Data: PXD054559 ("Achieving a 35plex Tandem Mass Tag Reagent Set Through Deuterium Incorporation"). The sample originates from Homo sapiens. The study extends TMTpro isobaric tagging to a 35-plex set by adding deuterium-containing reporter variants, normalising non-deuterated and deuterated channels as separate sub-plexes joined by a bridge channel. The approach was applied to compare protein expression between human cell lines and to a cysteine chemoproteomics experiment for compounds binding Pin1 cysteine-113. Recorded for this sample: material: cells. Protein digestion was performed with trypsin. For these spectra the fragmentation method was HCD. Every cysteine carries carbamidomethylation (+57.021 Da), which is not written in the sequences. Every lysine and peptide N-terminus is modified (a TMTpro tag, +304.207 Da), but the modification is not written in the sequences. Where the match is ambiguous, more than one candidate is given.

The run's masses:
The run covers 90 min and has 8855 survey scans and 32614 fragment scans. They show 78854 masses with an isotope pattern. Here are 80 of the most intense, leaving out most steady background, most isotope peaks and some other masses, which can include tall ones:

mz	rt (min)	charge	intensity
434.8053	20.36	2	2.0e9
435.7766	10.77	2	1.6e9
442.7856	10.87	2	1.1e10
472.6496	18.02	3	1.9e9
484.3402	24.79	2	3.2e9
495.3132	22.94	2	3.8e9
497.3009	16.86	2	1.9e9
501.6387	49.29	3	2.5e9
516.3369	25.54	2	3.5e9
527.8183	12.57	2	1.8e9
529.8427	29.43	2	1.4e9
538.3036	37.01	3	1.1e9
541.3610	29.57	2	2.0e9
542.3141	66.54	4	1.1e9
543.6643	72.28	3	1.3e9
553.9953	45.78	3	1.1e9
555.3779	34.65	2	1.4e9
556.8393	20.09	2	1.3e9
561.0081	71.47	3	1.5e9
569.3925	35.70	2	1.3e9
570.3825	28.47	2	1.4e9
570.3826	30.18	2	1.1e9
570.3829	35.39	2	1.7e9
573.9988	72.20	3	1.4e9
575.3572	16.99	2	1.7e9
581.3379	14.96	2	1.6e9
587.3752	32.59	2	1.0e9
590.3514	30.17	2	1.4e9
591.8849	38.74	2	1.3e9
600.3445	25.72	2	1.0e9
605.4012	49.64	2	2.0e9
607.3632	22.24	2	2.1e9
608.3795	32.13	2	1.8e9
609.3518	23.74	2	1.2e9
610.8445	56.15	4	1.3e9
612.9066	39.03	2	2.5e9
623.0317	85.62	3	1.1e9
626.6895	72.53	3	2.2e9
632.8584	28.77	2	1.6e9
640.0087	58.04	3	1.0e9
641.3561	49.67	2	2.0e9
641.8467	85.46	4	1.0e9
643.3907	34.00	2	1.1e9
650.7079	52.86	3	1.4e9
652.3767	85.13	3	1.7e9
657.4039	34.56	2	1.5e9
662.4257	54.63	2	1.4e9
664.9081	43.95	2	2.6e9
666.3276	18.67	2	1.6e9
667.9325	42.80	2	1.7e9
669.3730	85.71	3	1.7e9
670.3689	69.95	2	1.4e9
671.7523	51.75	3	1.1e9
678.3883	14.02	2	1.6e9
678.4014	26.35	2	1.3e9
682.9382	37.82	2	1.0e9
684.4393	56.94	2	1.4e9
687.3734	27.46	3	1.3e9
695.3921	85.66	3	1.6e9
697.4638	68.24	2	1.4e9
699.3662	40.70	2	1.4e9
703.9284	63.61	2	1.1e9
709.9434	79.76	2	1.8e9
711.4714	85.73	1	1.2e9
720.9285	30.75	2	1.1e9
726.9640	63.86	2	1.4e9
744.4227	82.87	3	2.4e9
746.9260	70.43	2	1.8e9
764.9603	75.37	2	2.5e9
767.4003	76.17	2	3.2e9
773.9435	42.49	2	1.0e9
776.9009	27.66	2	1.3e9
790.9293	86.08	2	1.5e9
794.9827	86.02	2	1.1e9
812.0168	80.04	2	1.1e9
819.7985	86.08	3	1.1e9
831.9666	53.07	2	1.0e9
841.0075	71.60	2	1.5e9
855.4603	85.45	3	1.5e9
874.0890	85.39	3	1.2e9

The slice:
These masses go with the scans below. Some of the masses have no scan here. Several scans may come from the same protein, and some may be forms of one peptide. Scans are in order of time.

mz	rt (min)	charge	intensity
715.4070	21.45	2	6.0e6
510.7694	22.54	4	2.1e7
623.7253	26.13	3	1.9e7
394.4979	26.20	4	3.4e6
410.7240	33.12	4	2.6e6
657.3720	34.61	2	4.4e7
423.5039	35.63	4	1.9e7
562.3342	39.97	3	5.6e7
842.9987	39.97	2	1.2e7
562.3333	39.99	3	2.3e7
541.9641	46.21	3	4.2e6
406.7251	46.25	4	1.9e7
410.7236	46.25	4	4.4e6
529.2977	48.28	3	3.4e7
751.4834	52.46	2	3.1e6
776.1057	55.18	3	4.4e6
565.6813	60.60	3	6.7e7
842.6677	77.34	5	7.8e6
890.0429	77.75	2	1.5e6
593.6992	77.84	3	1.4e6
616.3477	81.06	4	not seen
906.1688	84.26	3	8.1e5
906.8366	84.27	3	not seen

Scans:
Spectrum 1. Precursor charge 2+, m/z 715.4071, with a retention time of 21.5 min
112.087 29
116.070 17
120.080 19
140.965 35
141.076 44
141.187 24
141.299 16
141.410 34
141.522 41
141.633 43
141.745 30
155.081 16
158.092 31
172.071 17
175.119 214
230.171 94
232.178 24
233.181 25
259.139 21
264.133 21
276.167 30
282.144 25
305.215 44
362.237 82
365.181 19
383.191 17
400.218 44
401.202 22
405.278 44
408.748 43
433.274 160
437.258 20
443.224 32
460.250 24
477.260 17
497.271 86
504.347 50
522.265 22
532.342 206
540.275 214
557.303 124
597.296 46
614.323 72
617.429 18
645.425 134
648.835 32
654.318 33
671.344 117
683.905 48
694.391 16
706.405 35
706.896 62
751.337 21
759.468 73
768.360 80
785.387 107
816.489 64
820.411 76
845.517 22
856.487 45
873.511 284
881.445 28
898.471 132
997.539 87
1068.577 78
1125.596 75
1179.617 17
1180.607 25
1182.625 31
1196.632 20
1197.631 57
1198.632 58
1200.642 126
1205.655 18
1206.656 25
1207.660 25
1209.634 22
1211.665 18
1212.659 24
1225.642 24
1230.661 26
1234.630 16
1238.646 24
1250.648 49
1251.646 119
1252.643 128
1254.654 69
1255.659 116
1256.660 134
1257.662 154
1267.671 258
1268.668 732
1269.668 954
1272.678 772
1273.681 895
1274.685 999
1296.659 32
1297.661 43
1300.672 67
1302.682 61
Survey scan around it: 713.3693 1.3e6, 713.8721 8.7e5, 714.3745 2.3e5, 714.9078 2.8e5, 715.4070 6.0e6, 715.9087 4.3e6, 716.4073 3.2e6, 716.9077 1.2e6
Annotation:
ion	m/z
y_1	175.119
y_2	276.167
y_4	460.250
y_5	557.303
y_6	614.323
y_7	671.344
y_8	785.387
y_9	898.471
y_10	997.539
y_11	1068.577
b_1	362.237
b_2	433.274
b_3	532.342
b_4	645.425
b_5	759.468
b_6	816.489
b_7	873.511
y_1-NH3	158.092
y_2-NH3	259.139
y_4-NH3	443.224
y_5-NH3	540.275
y_6-NH3	597.296
y_7-NH3	654.318
y_8-NH3	768.360
y_9-NH3	881.445
b_7-NH3	856.487
a_2	405.278
a_3	504.347
a_4	617.429
a_7	845.517
p-H2O++	706.405
p-NH3++	706.896
int(PPS-H2O)	264.133
int(PPS)	282.144
int(PPST)	383.191
R-NH3 immonium	112.087
intact tag	305.215
Leading candidate: GAVLNGGPPSTR (99%)
From: E3 ubiquitin-protein ligase RNF220 (RNF220, Q5VTB9)

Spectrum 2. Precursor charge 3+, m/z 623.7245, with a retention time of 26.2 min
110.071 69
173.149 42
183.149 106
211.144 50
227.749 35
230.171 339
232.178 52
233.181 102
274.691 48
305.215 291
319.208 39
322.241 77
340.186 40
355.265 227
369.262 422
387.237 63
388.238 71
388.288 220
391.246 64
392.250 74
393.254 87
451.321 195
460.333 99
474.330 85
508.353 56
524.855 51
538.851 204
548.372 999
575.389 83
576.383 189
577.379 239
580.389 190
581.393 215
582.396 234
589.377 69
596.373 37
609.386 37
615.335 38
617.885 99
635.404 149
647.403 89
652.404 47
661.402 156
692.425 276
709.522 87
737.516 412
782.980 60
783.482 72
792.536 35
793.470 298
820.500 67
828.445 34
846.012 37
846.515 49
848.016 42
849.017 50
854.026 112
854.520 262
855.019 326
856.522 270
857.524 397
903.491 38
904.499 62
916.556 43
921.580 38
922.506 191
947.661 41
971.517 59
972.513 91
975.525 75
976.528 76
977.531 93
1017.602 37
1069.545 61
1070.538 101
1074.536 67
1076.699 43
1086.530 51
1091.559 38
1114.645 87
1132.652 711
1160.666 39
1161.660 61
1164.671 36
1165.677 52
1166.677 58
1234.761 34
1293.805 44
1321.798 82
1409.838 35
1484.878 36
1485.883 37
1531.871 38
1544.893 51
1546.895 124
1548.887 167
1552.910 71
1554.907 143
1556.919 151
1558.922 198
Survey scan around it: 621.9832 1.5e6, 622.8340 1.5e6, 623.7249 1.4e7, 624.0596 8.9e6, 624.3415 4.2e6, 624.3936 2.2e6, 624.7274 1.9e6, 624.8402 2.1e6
Annotation:
ion	m/z
y_1	451.321
y_2	548.372
y_2++	274.691
y_3	635.404
y_4	692.425
y_5	793.470
y_6	922.506
y_8	1132.652
b_1	737.516
b_1++	369.262
b_3	947.661
b_3++	474.330
b_4	1076.699
b_4++	538.851
b_5++	589.377
b_6	1234.761
b_6++	617.885
b_7	1321.798
b_7++	661.402
y_5-H2O++	388.238
y_6-H2O	904.499
y_8-H2O	1114.645
b_7-H2O++	652.404
a_1	709.522
a_7	1293.805
int(PIE)	340.186
intact tag	305.215
Leading candidate: KPIETGSPK (99%)
From: Serine/arginine-rich splicing factor 11 (SRSF11, Q05519)

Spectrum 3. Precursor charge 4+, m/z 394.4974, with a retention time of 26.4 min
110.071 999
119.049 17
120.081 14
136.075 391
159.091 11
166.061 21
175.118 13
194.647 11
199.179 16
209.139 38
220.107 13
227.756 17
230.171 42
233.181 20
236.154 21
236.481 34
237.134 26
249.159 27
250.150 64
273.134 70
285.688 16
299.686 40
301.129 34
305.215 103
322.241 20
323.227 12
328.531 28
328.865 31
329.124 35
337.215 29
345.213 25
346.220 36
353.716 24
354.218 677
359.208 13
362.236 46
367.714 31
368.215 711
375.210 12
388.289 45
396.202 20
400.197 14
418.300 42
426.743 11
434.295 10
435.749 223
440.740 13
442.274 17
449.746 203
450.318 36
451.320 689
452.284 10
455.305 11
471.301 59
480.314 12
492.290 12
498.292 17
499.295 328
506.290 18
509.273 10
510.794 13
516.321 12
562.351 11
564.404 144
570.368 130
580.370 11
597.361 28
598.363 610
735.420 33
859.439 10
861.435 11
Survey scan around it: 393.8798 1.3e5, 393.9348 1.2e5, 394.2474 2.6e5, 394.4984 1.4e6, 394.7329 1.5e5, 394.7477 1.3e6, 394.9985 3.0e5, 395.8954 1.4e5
Annotation:
ion	m/z
y_1	451.320
y_2	564.404
b_1	362.236
b_2	499.295
b_2++	250.150
b_3	598.363
b_3++	299.686
b_4	735.420
b_4++	368.215
b_5++	449.746
b_6++	506.290
y_1-NH3	434.295
b_4-H2O++	359.208
b_5-H2O++	440.740
a_2	471.301
a_3	570.368
int(HV-CO)	209.139
int(HV)	237.134
int(HY-CO)	273.134
int(HY)	301.129
int(VHY)	400.197
H immonium	110.071
Y immonium	136.075
intact tag	305.215
Leading candidate: GHVHYLIK (99%)
From: Chromodomain-helicase-DNA-binding protein 4 (CHD4, Q14839)

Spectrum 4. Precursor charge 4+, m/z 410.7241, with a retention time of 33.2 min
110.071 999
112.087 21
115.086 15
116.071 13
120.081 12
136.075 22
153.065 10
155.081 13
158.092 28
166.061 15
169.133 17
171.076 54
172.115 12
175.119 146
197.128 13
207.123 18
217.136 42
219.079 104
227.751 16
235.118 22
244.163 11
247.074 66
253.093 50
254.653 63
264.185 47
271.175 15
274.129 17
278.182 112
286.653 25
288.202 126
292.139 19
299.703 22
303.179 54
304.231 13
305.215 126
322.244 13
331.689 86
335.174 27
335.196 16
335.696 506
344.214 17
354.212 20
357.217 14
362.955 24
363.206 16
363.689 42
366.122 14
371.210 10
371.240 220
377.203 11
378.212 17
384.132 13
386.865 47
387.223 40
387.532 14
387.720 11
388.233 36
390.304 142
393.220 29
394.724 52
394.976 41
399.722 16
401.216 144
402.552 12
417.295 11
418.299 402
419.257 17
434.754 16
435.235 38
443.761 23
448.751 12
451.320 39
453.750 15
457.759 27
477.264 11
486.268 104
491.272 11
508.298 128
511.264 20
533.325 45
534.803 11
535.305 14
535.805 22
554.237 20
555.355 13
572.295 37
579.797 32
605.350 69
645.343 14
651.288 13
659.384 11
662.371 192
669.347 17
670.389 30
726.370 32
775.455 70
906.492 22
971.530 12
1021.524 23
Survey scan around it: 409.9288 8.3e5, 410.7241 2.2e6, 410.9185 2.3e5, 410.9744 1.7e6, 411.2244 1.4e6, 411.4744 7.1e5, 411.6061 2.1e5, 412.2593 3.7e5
Annotation:
ion	m/z
y_1	175.119
y_2	288.202
y_3	435.235
y_4	572.295
y_4++	286.653
y_5	669.347
y_6	726.370
y_6++	363.689
b_1	418.299
b_2	555.355
b_2++	278.182
b_3	670.389
b_3++	335.696
b_4++	401.216
b_5++	457.759
b_6	971.530
b_6++	486.268
b_8+++	402.552
y_1-NH3	158.092
y_2-NH3	271.175
y_3-CH4SO	371.240
y_4-CH4SO	508.298
y_4-CH4SO++	254.653
y_5-CH4SO	605.350
y_6-CH4SO	662.371
y_6-CH4SO++	331.689
y_7-CH4SO	775.455
y_8-CH4SO	906.492
y_9-CH4SO	1021.524
b_5-H2O++	448.751
b_6-H2O++	477.264
a_1	390.304
p-CH4SO++++	394.724
int(GP)	155.081
int(PH-CO)	207.123
int(DM-CO)	219.079
int(PH)	235.118
int(DM)	247.074
int(HD)	253.093
int(GPH)	292.139
int(HDM)	384.132
H immonium	110.071
R-NH3 immonium	112.087
intact tag	305.215
p-CH4SO++++ isotope	394.976
Leading candidate: LHDMLGPHM(ox)LR (99%)
From: Chromodomain-helicase-DNA-binding protein 4 (CHD4, Q14839)

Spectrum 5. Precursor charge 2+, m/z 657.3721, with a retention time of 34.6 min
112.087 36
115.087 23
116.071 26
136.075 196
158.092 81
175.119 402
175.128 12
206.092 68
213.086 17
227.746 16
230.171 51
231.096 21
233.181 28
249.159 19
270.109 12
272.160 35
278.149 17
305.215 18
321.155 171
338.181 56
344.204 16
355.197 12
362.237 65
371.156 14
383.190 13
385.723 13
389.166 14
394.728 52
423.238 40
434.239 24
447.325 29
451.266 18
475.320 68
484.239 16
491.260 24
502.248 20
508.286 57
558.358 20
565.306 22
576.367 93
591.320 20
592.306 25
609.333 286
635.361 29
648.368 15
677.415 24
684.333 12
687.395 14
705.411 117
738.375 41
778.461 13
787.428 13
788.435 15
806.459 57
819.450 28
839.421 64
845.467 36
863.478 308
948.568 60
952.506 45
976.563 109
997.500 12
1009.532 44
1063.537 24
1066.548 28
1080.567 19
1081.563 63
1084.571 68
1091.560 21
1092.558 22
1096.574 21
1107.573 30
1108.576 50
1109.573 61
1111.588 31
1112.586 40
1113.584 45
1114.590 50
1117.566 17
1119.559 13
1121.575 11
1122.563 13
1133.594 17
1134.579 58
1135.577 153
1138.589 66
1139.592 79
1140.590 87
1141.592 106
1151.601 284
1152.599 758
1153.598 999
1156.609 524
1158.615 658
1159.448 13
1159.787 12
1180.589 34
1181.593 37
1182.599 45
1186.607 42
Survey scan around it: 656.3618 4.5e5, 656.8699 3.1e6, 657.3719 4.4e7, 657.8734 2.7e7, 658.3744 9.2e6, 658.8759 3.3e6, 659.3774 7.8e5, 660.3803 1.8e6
Annotation:
ion	m/z
y_1	175.119
y_2	338.181
y_3	451.266
y_4	508.286
y_5	609.333
y_6	738.375
y_7	839.421
y_8	952.506
b_1	362.237
b_2	475.320
b_3	576.367
b_4	705.411
b_5	806.459
b_6	863.478
b_7	976.563
y_1-NH3	158.092
y_2-NH3	321.155
y_3-NH3	434.239
y_4-NH3	491.260
y_5-H2O	591.320
y_5-NH3	592.306
b_3-H2O	558.358
b_4-H2O	687.395
b_6-H2O	845.467
a_2	447.325
a_4	677.415
a_5	778.461
a_7	948.568
p-H2O++	648.368
int(TGL)	272.160
int(TETG)	389.166
R-NH3 immonium	112.087
Y immonium	136.075
intact tag	305.215
Leading candidate: GLTETGLYR (99%)
From: Rac GTPase-activating protein 1 (RACGAP1, Q9H0H5)

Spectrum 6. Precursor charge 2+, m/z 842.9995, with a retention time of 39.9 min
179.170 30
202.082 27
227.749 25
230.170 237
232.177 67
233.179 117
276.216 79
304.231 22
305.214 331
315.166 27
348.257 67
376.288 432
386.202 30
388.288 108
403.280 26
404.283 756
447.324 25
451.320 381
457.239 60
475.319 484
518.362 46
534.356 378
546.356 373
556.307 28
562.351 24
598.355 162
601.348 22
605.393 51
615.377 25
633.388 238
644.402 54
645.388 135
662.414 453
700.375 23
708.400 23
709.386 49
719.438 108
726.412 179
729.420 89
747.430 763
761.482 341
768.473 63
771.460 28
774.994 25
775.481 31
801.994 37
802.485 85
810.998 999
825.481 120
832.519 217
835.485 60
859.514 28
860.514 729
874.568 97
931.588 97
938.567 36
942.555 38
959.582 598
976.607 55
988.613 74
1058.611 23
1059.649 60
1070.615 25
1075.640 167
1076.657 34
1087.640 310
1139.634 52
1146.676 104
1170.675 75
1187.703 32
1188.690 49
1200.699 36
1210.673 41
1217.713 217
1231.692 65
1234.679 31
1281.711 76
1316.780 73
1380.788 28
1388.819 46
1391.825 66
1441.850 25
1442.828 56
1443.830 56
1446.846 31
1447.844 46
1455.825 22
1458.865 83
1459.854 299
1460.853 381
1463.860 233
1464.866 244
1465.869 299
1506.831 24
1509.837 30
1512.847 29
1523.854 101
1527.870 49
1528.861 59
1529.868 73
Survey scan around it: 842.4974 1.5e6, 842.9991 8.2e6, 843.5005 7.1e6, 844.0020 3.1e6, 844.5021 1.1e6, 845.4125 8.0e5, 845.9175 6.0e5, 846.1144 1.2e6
Annotation:
ion	m/z
y_1	451.320
y_2	598.355
y_3	726.412
y_4	825.481
y_5	938.567
y_7	1139.634
y_8	1210.673
y_9	1281.711
b_1	404.283
b_2	475.319
b_3	546.356
b_4	633.388
b_5	747.430
b_6	860.514
b_7	959.582
b_8	1087.640
b_9	1234.679
y_2-CH4SO	534.356
y_3-CH4SO	662.414
y_3-H2O	708.400
y_3-NH3	709.386
y_4-CH4SO	761.482
y_5-CH4SO	874.568
y_6-CH4SO	988.613
y_7-CH4SO	1075.640
y_8-CH4SO	1146.676
y_9-CH4SO	1217.713
b_4-H2O	615.377
b_5-H2O	729.420
b_7-NH3	942.555
b_8-NH3	1070.615
b_9-CH4SO	1170.675
a_1	376.288
a_2	447.324
a_3	518.362
a_4	605.393
a_5	719.438
a_6	832.519
a_7	931.588
a_8	1059.649
p-CH4SO++	810.998
int(SN)	202.082
int(SNI)	315.166
int(ASNI)	386.202
intact tag	305.214
Leading candidate: VAASNIVQM(ox)K (99%)
From: Proteasome subunit beta type-2 (PSMB2, P49721)

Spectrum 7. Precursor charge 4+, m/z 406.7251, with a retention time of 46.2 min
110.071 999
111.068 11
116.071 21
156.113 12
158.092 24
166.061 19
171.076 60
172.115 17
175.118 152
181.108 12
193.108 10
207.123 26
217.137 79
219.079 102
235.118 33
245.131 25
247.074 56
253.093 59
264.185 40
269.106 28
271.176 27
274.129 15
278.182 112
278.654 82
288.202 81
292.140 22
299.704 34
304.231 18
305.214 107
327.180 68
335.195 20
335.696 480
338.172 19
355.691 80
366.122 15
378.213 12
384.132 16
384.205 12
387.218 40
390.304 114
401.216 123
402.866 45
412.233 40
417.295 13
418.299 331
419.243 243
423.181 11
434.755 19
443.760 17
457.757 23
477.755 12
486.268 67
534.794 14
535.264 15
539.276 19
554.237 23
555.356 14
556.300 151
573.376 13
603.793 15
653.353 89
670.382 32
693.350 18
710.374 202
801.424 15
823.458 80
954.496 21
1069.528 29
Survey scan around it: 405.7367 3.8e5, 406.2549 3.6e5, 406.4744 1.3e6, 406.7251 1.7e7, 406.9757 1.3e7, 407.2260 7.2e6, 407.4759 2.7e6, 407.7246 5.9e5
Relative to scan 4, the neutral mass is about 16.00 Da lighter. The peaks in common include scan 4's b_2++, b_3, b_3++, b_4++, b_5++, b_6++, y_1 and y_2. Shifted by that mass, divided by the ion's charge: that scan's y_3 to 419.243, y_4 to 556.300, y_4++ to 278.654, y_5 to 653.353, y_6 to 710.374.
Annotation:
ion	m/z
y_1	175.118
y_2	288.202
y_3	419.243
y_4	556.300
y_4++	278.654
y_5	653.353
y_5++	327.180
y_6	710.374
y_6++	355.691
y_7	823.458
y_7++	412.233
y_8	954.496
y_8++	477.755
y_9	1069.528
y_9++	535.264
y_10++	603.793
y_10+++	402.866
b_1	418.299
b_2	555.356
b_2++	278.182
b_3	670.382
b_3++	335.696
b_4	801.424
b_4++	401.216
b_5++	457.757
b_6++	486.268
b_7++	534.794
y_1-NH3	158.092
y_2-NH3	271.176
y_4-NH3	539.276
y_6-NH3	693.350
a_1	390.304
int(PH-CO)	207.123
int(ML-CO)	217.137
int(DM-CO)	219.079
int(PH)	235.118
int(ML)	245.131
int(DM)	247.074
int(HD)	253.093
int(HM)	269.106
int(GPH)	292.140
int(HDM)	384.132
int(GPHM)	423.181
H immonium	110.071
intact tag	305.214
Leading candidate: LHDMLGPHMLR (99%)
From: Chromodomain-helicase-DNA-binding protein 4 (CHD4, Q14839)

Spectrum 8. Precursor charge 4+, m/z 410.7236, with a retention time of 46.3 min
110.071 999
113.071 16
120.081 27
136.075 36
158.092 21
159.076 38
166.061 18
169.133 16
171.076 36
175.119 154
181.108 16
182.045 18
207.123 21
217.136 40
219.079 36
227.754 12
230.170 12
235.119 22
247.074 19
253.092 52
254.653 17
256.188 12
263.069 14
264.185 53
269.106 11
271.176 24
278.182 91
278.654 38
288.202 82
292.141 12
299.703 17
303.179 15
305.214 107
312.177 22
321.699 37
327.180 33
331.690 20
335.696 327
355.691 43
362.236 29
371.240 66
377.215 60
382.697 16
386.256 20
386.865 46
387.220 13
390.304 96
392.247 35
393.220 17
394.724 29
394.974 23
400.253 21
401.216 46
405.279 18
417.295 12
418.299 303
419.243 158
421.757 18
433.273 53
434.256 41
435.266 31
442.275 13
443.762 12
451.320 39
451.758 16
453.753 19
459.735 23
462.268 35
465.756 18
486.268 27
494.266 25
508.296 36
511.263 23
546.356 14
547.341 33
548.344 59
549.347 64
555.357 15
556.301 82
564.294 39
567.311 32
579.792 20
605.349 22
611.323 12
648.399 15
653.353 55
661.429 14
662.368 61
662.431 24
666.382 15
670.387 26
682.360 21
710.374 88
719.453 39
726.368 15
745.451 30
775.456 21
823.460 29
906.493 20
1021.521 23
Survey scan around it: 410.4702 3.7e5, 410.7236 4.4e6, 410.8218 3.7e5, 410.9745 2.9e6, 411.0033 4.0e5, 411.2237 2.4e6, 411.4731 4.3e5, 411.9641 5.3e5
The same precursor as scan 4, but 13 min later. A modification may sit on another residue here, which would move the fragments between the two sites. Shared peaks include scan 4's b_1, b_2, b_2++, b_3, b_3++, y_1 and y_2.
Annotation:
ion	m/z
y_1	175.119
y_2	288.202
y_3	419.243
y_4	556.301
y_4++	278.654
y_5	653.353
y_5++	327.180
y_6	710.374
y_6++	355.691
y_7	823.460
b_1	418.299
b_2	555.357
b_2++	278.182
b_3	670.387
b_3++	335.696
b_5++	465.756
b_6++	494.266
b_8++	611.323
y_1-NH3	158.092
y_2-NH3	271.176
y_8-CH4SO	906.493
y_9-CH4SO	1021.521
a_1	390.304
p-CH4SO++++	394.724
int(PH-CO)	207.123
int(PH)	235.119
int(HD)	253.092
int(DM(ox))	263.069
int(HM)	269.106
int(GPH)	292.141
H immonium	110.071
intact tag	305.214
p-CH4SO++++ isotope	394.974
Leading candidate: LHDM(ox)LGPHMLR (99%)
From: Chromodomain-helicase-DNA-binding protein 4 (CHD4, Q14839)

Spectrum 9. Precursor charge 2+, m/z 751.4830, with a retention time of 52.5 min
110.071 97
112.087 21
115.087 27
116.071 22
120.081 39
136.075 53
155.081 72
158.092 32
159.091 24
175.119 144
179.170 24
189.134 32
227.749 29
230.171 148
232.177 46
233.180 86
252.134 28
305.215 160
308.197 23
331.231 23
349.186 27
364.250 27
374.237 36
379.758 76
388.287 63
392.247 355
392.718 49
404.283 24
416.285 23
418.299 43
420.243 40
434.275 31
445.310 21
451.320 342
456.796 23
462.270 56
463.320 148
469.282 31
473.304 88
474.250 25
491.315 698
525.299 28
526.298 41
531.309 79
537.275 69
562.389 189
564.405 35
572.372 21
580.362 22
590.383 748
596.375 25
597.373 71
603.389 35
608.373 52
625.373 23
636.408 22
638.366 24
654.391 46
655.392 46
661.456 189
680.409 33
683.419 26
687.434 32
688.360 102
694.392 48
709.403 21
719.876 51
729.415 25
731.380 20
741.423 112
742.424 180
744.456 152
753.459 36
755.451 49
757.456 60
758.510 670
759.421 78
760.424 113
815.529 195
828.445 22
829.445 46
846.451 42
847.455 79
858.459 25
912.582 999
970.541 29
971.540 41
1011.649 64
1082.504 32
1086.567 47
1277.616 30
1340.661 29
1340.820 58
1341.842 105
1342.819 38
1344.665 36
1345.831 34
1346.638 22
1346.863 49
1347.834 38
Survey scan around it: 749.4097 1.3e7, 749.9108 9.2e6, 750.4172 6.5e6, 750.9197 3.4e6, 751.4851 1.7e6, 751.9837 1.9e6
Annotation:
ion	m/z
y_1	451.320
y_2	564.405
y_3	661.456
y_4	758.510
y_4++	379.758
y_5	815.529
y_6	912.582
y_6++	456.796
y_7	1011.649
b_1	392.247
b_2	491.315
b_3	590.383
b_4	687.434
b_5	744.456
b_2-H2O	473.304
b_3-H2O	572.372
a_1	364.250
a_2	463.320
a_3	562.389
int(PG)	155.081
int(PGP)	252.134
int(PPL)	308.197
int(PGPP)	349.186
int(PGPPL)	462.270
intact tag	305.215
Leading candidate: SVVPGPPLK (99%)
From: PHD and RING finger domain-containing protein 1 (PHRF1, Q9P1Y6)

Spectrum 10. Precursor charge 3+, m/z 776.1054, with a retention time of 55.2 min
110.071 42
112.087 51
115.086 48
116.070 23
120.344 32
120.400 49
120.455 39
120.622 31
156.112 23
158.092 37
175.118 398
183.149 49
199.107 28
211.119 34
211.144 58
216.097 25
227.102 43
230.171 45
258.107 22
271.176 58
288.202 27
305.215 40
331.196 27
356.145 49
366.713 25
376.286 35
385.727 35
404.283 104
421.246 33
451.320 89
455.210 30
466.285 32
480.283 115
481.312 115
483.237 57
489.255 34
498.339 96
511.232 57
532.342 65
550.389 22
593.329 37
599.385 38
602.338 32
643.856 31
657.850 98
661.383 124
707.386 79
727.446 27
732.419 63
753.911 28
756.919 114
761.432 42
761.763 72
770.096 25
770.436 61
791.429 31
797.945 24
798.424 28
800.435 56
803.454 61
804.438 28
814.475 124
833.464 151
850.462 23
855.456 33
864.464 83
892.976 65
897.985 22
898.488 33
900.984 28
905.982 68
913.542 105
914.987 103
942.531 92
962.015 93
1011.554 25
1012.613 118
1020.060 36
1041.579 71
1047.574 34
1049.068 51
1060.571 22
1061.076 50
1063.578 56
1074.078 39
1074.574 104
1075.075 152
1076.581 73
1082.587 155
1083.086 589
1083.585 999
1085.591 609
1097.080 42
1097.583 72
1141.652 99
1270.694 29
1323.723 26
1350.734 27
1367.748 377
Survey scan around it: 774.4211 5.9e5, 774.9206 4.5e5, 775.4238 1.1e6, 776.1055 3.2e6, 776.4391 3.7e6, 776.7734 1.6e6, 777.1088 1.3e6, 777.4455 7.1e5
Annotation:
ion	m/z
y_1	175.118
y_2	288.202
y_4	498.339
y_5	599.385
y_6	727.446
y_7	814.475
y_8	913.542
y_9	1012.613
y_10	1141.652
y_11	1270.694
y_12	1367.748
y_14++	797.945
y_15++	833.464
y_16++	897.985
y_17++	962.015
b_1	404.283
b_2	532.342
b_3	661.383
b_4	732.419
b_5	803.454
b_6++	480.283
b_8++	593.329
b_9++	657.850
b_10++	707.386
b_11++	756.919
b_12++	800.435
b_13++	864.464
b_14++	914.987
b_16++	1020.060
y_1-NH3	158.092
y_2-NH3	271.176
y_4-NH3	481.312
y_12-NH3	1350.734
y_13-NH3++	753.911
b_6-NH3	942.531
b_12-H2O++	791.429
b_13-H2O++	855.456
b_14-H2O++	905.982
a_1	376.286
p-H2O+++	770.096
p-NH3+++	770.436
int(PL-CO)	183.149
int(TP)	199.107
int(PL)	211.144
int(SQ)	216.097
int(PE)	227.102
int(QE)	258.107
int(PEE)	356.145
int(PEEV)	455.210
R-NH3 immonium	112.087
intact tag	305.215
y_16++ isotope	898.488
Leading candidate: VQEAARPEEVVSQTPLLR (99%)
From: PHD and RING finger domain-containing protein 1 (PHRF1, Q9P1Y6)

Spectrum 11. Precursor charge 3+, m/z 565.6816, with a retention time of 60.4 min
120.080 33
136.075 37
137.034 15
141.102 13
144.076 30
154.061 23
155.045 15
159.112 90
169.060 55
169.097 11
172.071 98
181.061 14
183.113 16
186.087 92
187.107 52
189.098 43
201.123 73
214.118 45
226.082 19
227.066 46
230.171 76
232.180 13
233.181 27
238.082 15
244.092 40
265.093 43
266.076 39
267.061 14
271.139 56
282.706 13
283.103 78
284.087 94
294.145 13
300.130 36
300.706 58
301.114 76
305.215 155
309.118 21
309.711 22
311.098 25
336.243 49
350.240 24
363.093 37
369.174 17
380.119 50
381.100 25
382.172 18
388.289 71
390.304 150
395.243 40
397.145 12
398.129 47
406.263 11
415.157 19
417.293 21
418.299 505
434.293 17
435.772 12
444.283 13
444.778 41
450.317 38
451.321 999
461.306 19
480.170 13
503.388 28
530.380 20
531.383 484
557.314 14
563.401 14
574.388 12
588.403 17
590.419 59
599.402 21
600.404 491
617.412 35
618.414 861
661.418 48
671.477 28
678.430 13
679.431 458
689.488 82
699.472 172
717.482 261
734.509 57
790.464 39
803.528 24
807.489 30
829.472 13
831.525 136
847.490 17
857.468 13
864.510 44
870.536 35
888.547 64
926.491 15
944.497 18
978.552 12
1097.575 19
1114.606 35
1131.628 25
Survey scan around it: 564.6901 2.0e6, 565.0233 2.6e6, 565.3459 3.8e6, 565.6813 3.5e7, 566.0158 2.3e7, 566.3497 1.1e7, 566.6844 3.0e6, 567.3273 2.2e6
Annotation:
ion	m/z
y_1	451.321
y_2++	282.706
y_3	679.431
y_4	807.489
y_5	864.510
y_6	978.552
b_1	418.299
b_2	531.383
b_3	618.414
b_4	717.482
b_5	831.525
b_6	888.547
b_8	1131.628
y_1-NH3	434.293
y_3-H2O	661.418
y_4-NH3	790.464
y_4-H2O++	395.243
y_5-NH3	847.490
b_3-H2O	600.404
b_4-H2O	699.472
b_6-H2O	870.536
b_8-NH3	1114.606
a_1	390.304
a_2	503.388
a_3	590.419
a_4	689.488
a_5	803.528
int(NG-CO)	144.076
int(SV-CO)	159.112
int(SV-H2O)	169.097
int(NG)	172.071
int(LS-H2O)	183.113
int(GQ)	186.087
int(SV)	187.107
int(LS)	201.123
int(VN)	214.118
int(QD)	244.092
int(VNG)	271.139
int(NGQ)	300.130
int(GQD)	301.114
int(NGQD)	415.157
intact tag	305.215
Leading candidate: ILSVNGQDLK (99%)
From: Synaptojanin-2-binding protein (SYNJ2BP, P57105)

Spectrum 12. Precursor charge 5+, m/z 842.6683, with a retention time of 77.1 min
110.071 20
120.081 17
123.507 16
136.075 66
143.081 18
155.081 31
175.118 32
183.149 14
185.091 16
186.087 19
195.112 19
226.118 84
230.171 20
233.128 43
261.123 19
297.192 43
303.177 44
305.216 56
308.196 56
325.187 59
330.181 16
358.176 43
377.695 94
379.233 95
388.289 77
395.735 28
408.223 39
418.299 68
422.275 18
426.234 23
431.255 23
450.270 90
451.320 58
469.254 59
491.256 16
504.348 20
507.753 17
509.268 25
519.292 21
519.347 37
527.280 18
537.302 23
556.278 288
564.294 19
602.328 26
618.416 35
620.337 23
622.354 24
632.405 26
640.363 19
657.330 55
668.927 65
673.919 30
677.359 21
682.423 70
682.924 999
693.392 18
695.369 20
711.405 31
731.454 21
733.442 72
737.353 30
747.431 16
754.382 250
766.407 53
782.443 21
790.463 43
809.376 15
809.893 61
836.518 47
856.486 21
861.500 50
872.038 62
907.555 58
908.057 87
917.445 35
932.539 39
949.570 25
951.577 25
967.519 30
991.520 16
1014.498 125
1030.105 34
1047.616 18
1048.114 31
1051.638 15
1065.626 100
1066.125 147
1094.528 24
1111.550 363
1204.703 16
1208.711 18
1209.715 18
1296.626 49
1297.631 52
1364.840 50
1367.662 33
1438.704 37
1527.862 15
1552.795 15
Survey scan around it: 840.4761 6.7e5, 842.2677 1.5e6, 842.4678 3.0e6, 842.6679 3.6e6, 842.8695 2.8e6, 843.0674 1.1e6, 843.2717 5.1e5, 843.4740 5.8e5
Annotation:
ion	m/z
y_1	175.118
y_2	303.177
y_5	657.330
y_6	754.382
y_6++	377.695
y_7	917.445
y_8	1014.498
y_8++	507.753
y_9	1111.550
y_9++	556.278
y_11	1296.626
y_12	1367.662
y_13	1438.704
b_1	418.299
b_2	519.347
b_3	618.416
b_4	733.442
b_5	790.463
b_6	861.500
b_7	932.539
b_8	1364.840
b_8++	682.924
b_9++	731.454
b_11++	836.518
b_12++	872.038
b_13++	907.555
b_16++	1030.105
b_17++	1065.626
y_6-NH3	737.353
y_9-NH3	1094.528
b_8-H2O++	673.919
int(AA)	143.081
int(PG)	155.081
int(GQ)	186.087
int(PP)	195.112
int(QP)	226.118
int(PY-CO)	233.128
int(PY)	261.123
int(PPL)	308.196
int(PGAV)	325.187
int(PPY)	358.176
int(PPLA)	379.233
int(PGAVT)	426.234
int(PPLAA)	450.270
int(AK)	504.348
int(PGAVTT)	527.280
int(PPLAAS)	537.302
int(GAAK)	632.405
Y immonium	136.075
intact tag	305.216
b_13++ isotope	908.057
b_17++ isotope	1066.125
y_11 isotope	1297.631
Leading candidate: LTVDGAAKPPLAASTGAPGAVTTLAAGQPPYPPQEQR picked at isotope +2 (99%)
From: LIM domain-containing protein 1 (LIMD1, Q9UGP4)

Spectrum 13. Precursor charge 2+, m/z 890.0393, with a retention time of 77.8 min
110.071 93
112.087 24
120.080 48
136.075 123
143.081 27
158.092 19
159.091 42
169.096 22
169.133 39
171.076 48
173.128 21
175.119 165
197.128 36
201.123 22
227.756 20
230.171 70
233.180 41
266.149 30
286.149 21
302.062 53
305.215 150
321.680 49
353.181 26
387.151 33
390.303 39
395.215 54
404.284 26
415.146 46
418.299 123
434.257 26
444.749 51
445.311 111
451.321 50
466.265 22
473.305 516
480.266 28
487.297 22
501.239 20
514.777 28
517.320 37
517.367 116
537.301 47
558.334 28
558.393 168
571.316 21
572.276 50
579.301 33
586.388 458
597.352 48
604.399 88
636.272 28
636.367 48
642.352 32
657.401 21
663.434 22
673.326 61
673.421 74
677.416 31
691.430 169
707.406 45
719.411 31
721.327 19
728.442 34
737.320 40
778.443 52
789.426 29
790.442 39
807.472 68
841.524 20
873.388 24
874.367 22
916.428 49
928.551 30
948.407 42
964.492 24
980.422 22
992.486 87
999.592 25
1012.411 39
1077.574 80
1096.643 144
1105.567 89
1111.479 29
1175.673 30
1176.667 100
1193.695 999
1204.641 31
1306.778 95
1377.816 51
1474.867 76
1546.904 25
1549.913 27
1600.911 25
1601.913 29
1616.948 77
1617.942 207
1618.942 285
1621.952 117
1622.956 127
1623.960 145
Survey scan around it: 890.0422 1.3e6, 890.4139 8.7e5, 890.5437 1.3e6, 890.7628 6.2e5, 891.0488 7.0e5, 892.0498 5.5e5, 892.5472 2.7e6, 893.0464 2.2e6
Annotation:
ion	m/z
y_1	175.119
y_4	487.297
y_5	558.334
y_6	657.401
y_7	728.442
y_8	841.524
y_9	928.551
y_10	999.592
y_11	1096.643
y_12	1193.695
y_12++	597.352
y_13	1306.778
y_14	1377.816
b_2	473.305
b_3	586.388
y_1-NH3	158.092
y_2-NH3	286.149
y_12-NH3	1176.667
a_2	445.311
a_3	558.393
int(AA)	143.081
int(PA)	169.096
int(SL-CO)	173.128
int(SL)	201.123
int(PPA)	266.149
int(PPAS)	353.181
int(PPASL)	466.265
int(PPASLA)	537.301
R-NH3 immonium	112.087
intact tag	305.215
Leading candidate: PALPPASLAVAAIQR (99%)
From: PHD and RING finger domain-containing protein 1 (PHRF1, Q9P1Y6)

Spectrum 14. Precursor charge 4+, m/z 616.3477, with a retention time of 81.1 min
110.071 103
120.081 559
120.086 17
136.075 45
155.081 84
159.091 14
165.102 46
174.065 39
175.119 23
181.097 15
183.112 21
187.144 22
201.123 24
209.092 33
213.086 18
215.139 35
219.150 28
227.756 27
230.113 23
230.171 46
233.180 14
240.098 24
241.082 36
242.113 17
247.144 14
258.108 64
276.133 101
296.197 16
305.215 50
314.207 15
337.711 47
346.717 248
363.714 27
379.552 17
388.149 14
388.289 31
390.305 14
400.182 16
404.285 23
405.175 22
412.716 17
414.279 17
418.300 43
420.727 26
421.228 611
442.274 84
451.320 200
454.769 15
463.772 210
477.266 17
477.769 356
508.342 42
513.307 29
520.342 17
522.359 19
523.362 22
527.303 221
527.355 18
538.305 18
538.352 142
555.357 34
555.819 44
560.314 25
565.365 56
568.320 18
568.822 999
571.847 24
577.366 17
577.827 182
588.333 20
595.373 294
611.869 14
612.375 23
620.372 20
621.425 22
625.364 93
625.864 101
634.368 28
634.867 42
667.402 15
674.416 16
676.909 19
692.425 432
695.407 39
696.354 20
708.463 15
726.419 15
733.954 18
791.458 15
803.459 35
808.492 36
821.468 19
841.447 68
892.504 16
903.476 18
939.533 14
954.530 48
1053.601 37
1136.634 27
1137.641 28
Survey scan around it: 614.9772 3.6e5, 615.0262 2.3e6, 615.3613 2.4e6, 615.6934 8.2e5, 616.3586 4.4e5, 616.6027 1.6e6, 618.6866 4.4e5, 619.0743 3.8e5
Annotation:
ion	m/z
y_1	451.320
y_2	538.352
y_3	595.373
y_4	692.425
y_4++	346.717
y_5	821.468
b_1	442.274
b_2	555.357
b_3	612.375
b_4	726.419
b_4++	363.714
b_5	841.447
b_5++	421.228
b_6	954.530
b_6++	477.769
b_7	1053.601
b_7++	527.303
b_8++	577.827
b_9++	634.368
y_2-H2O	520.342
y_3-H2O	577.366
y_4-H2O	674.416
y_4-H2O++	337.711
y_5-H2O	803.459
b_5-NH3++	412.716
b_8-H2O	1136.634
b_8-H2O++	568.822
b_9-H2O++	625.364
a_1	414.279
int(PG)	155.081
int(VT-H2O)	183.112
int(TI-CO)	187.144
int(VT)	201.123
int(TI)	215.139
int(VF-CO)	219.150
int(QE-CO)	230.113
int(QE-H2O)	240.098
int(PGS)	242.113
int(VF)	247.144
int(QE)	258.108
int(FQ)	276.133
int(IVT-H2O)	296.197
int(IVT)	314.207
int(IGND)	400.182
int(FQE)	405.175
H immonium	110.071
F immonium	120.081
intact tag	305.215
b_9-H2O++ isotope	625.864
b_9++ isotope	634.867
b_8-H2O isotope	1137.641
Leading candidate: HIGNDIVTIVFQEPGSK (90%)
From: Signal-induced proliferation-associated protein 1 (SIPA1, Q96FS4)

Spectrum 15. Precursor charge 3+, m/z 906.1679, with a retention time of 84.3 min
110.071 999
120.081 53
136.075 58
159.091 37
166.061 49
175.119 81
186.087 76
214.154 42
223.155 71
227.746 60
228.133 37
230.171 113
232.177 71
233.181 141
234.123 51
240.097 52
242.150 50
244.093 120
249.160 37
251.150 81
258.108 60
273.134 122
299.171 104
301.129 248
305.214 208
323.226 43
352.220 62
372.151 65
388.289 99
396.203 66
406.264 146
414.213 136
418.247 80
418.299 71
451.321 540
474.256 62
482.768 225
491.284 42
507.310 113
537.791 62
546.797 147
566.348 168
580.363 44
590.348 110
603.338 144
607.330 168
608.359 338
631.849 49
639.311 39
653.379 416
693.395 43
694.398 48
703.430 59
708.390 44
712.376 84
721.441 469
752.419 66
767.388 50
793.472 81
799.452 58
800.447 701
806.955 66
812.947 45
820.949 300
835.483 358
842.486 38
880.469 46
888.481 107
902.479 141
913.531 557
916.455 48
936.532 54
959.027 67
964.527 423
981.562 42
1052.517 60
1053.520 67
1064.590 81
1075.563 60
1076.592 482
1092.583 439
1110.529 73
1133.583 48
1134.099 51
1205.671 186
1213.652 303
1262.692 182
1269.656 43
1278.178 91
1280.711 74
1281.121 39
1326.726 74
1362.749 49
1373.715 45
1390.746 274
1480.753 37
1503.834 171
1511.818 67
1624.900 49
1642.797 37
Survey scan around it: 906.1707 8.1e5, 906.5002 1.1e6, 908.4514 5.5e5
Annotation:
ion	m/z
y_1	451.321
y_2	566.348
y_3	653.379
y_4	800.447
y_5	913.531
y_6	1076.592
y_7	1213.652
y_7++	607.330
y_8	1326.726
y_10	1511.818
y_11	1624.900
y_11++	812.947
b_1	406.264
b_2	507.310
b_3	608.359
b_4	721.441
b_5	835.483
b_6	964.527
b_7	1092.583
b_8	1205.671
b_9	1262.692
b_10	1390.746
b_11	1503.834
b_12++	820.949
b_13++	902.479
b_14++	959.027
b_17++	1133.583
b_3-H2O	590.348
b_4-H2O	703.430
b_7-NH3	1075.563
b_10-NH3	1373.715
a_3	580.363
a_6	936.532
a_7	1064.590
a_10	1362.749
int(GQ)	186.087
int(QL-CO)	214.154
int(IH-CO)	223.155
int(LN)	228.133
int(EQ-H2O)	240.097
int(QL)	242.150
int(NE)	244.093
int(IH)	251.150
int(EQ)	258.108
int(HY-CO)	273.134
int(QLG)	299.171
int(HY)	301.129
int(NEQ)	372.151
int(IHY)	414.213
H immonium	110.071
F immonium	120.081
Y immonium	136.075
intact tag	305.214
Leading candidate: TTTLNEQLGQIHYIFSDK (99%)
From: Phospholipid-transporting ATPase IC (ATP8B1, O43520)

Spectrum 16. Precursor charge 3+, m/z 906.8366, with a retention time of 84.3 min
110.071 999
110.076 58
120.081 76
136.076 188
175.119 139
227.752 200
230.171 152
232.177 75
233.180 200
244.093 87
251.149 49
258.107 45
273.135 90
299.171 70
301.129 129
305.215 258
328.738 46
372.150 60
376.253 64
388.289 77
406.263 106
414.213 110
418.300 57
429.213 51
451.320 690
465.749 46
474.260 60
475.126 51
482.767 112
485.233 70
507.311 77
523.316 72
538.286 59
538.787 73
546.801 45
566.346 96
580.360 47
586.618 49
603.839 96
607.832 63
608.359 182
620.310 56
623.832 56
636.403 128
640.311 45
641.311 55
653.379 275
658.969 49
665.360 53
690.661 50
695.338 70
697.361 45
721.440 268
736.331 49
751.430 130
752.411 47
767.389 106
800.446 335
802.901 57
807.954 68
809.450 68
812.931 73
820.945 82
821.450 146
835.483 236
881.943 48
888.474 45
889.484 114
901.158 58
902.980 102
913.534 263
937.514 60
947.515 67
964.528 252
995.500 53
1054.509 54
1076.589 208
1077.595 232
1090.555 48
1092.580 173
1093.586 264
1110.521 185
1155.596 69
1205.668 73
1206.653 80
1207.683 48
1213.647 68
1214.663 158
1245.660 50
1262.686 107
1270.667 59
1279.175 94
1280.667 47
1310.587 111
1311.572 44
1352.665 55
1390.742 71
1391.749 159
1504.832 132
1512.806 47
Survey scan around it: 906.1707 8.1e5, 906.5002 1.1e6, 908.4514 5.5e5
Annotation:
ion	m/z
y_1	451.320
y_2	566.346
y_3	653.379
y_4	800.446
y_5	913.534
y_6	1076.589
y_7	1213.647
b_1	406.263
b_2	507.311
b_3	608.359
b_4	721.440
b_5	835.483
b_6	964.528
b_7	1092.580
b_8	1205.668
b_9	1262.686
b_10	1390.742
b_12++	820.945
b_6-NH3	947.515
b_9-NH3	1245.660
a_3	580.360
int(NE)	244.093
int(IH)	251.149
int(EQ)	258.107
int(HY-CO)	273.135
int(QLG)	299.171
int(HY)	301.129
int(NEQ)	372.150
int(IHY)	414.213
int(LNEQ)	485.233
H immonium	110.071
F immonium	120.081
Y immonium	136.076
intact tag	305.215
b_12++ isotope	821.450
y_6 isotope	1077.595
b_7 isotope	1093.586
b_10 isotope	1391.749
Leading candidate: TTTLNEQLGQIHYIFSDK picked at isotope +2 (98%)
From: Phospholipid-transporting ATPase IC (ATP8B1, O43520)

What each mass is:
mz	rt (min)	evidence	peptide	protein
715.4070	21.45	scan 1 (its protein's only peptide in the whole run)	GAVLNGGPPSTR	RNF220 (rests on one peptide)
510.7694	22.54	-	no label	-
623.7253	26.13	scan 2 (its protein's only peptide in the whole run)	KPIETGSPK	SRSF11 (rests on one peptide)
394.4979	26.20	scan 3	GHVHYLIK	CHD4
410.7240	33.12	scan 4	LHDMLGPHM(ox)LR	CHD4
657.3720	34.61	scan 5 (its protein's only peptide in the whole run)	GLTETGLYR	RACGAP1 (rests on one peptide)
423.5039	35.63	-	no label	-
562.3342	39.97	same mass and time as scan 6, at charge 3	VAASNIVQM(ox)K	PSMB2
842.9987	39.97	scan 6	VAASNIVQM(ox)K	PSMB2
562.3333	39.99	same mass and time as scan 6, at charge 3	VAASNIVQM(ox)K	PSMB2
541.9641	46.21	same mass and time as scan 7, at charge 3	LHDMLGPHMLR	CHD4
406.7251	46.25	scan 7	LHDMLGPHMLR	CHD4
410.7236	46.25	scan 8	LHDM(ox)LGPHMLR	CHD4
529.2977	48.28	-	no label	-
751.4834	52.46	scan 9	SVVPGPPLK	PHRF1
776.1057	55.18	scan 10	VQEAARPEEVVSQTPLLR	PHRF1
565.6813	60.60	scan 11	ILSVNGQDLK	SYNJ2BP
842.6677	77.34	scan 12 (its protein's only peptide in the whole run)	LTVDGAAKPPLAASTGAPGAVTTLAAGQPPYPPQEQR picked at isotope +2	LIMD1 (rests on one peptide)
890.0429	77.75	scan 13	PALPPASLAVAAIQR	PHRF1
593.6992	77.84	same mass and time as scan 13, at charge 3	PALPPASLAVAAIQR	PHRF1
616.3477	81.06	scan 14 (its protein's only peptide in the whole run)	HIGNDIVTIVFQEPGSK	SIPA1 (rests on one peptide)
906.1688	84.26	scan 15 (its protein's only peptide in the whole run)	TTTLNEQLGQIHYIFSDK	ATP8B1 (rests on one peptide)
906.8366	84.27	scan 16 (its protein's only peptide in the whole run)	TTTLNEQLGQIHYIFSDK picked at isotope +2	ATP8B1 (rests on one peptide)

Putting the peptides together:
- Scans 3, 4, 7 and 8: 2 peptides of Chromodomain-helicase-DNA-binding protein 4 (CHD4, Q14839). These scans cover residues 636-643 and 946-956 of its 1912 residues.
- Scans 9, 10 and 13: 3 peptides of PHD and RING finger domain-containing protein 1 (PHRF1, Q9P1Y6). These scans cover residues 660-668, 1307-1321 and 1378-1395 of its 1649 residues.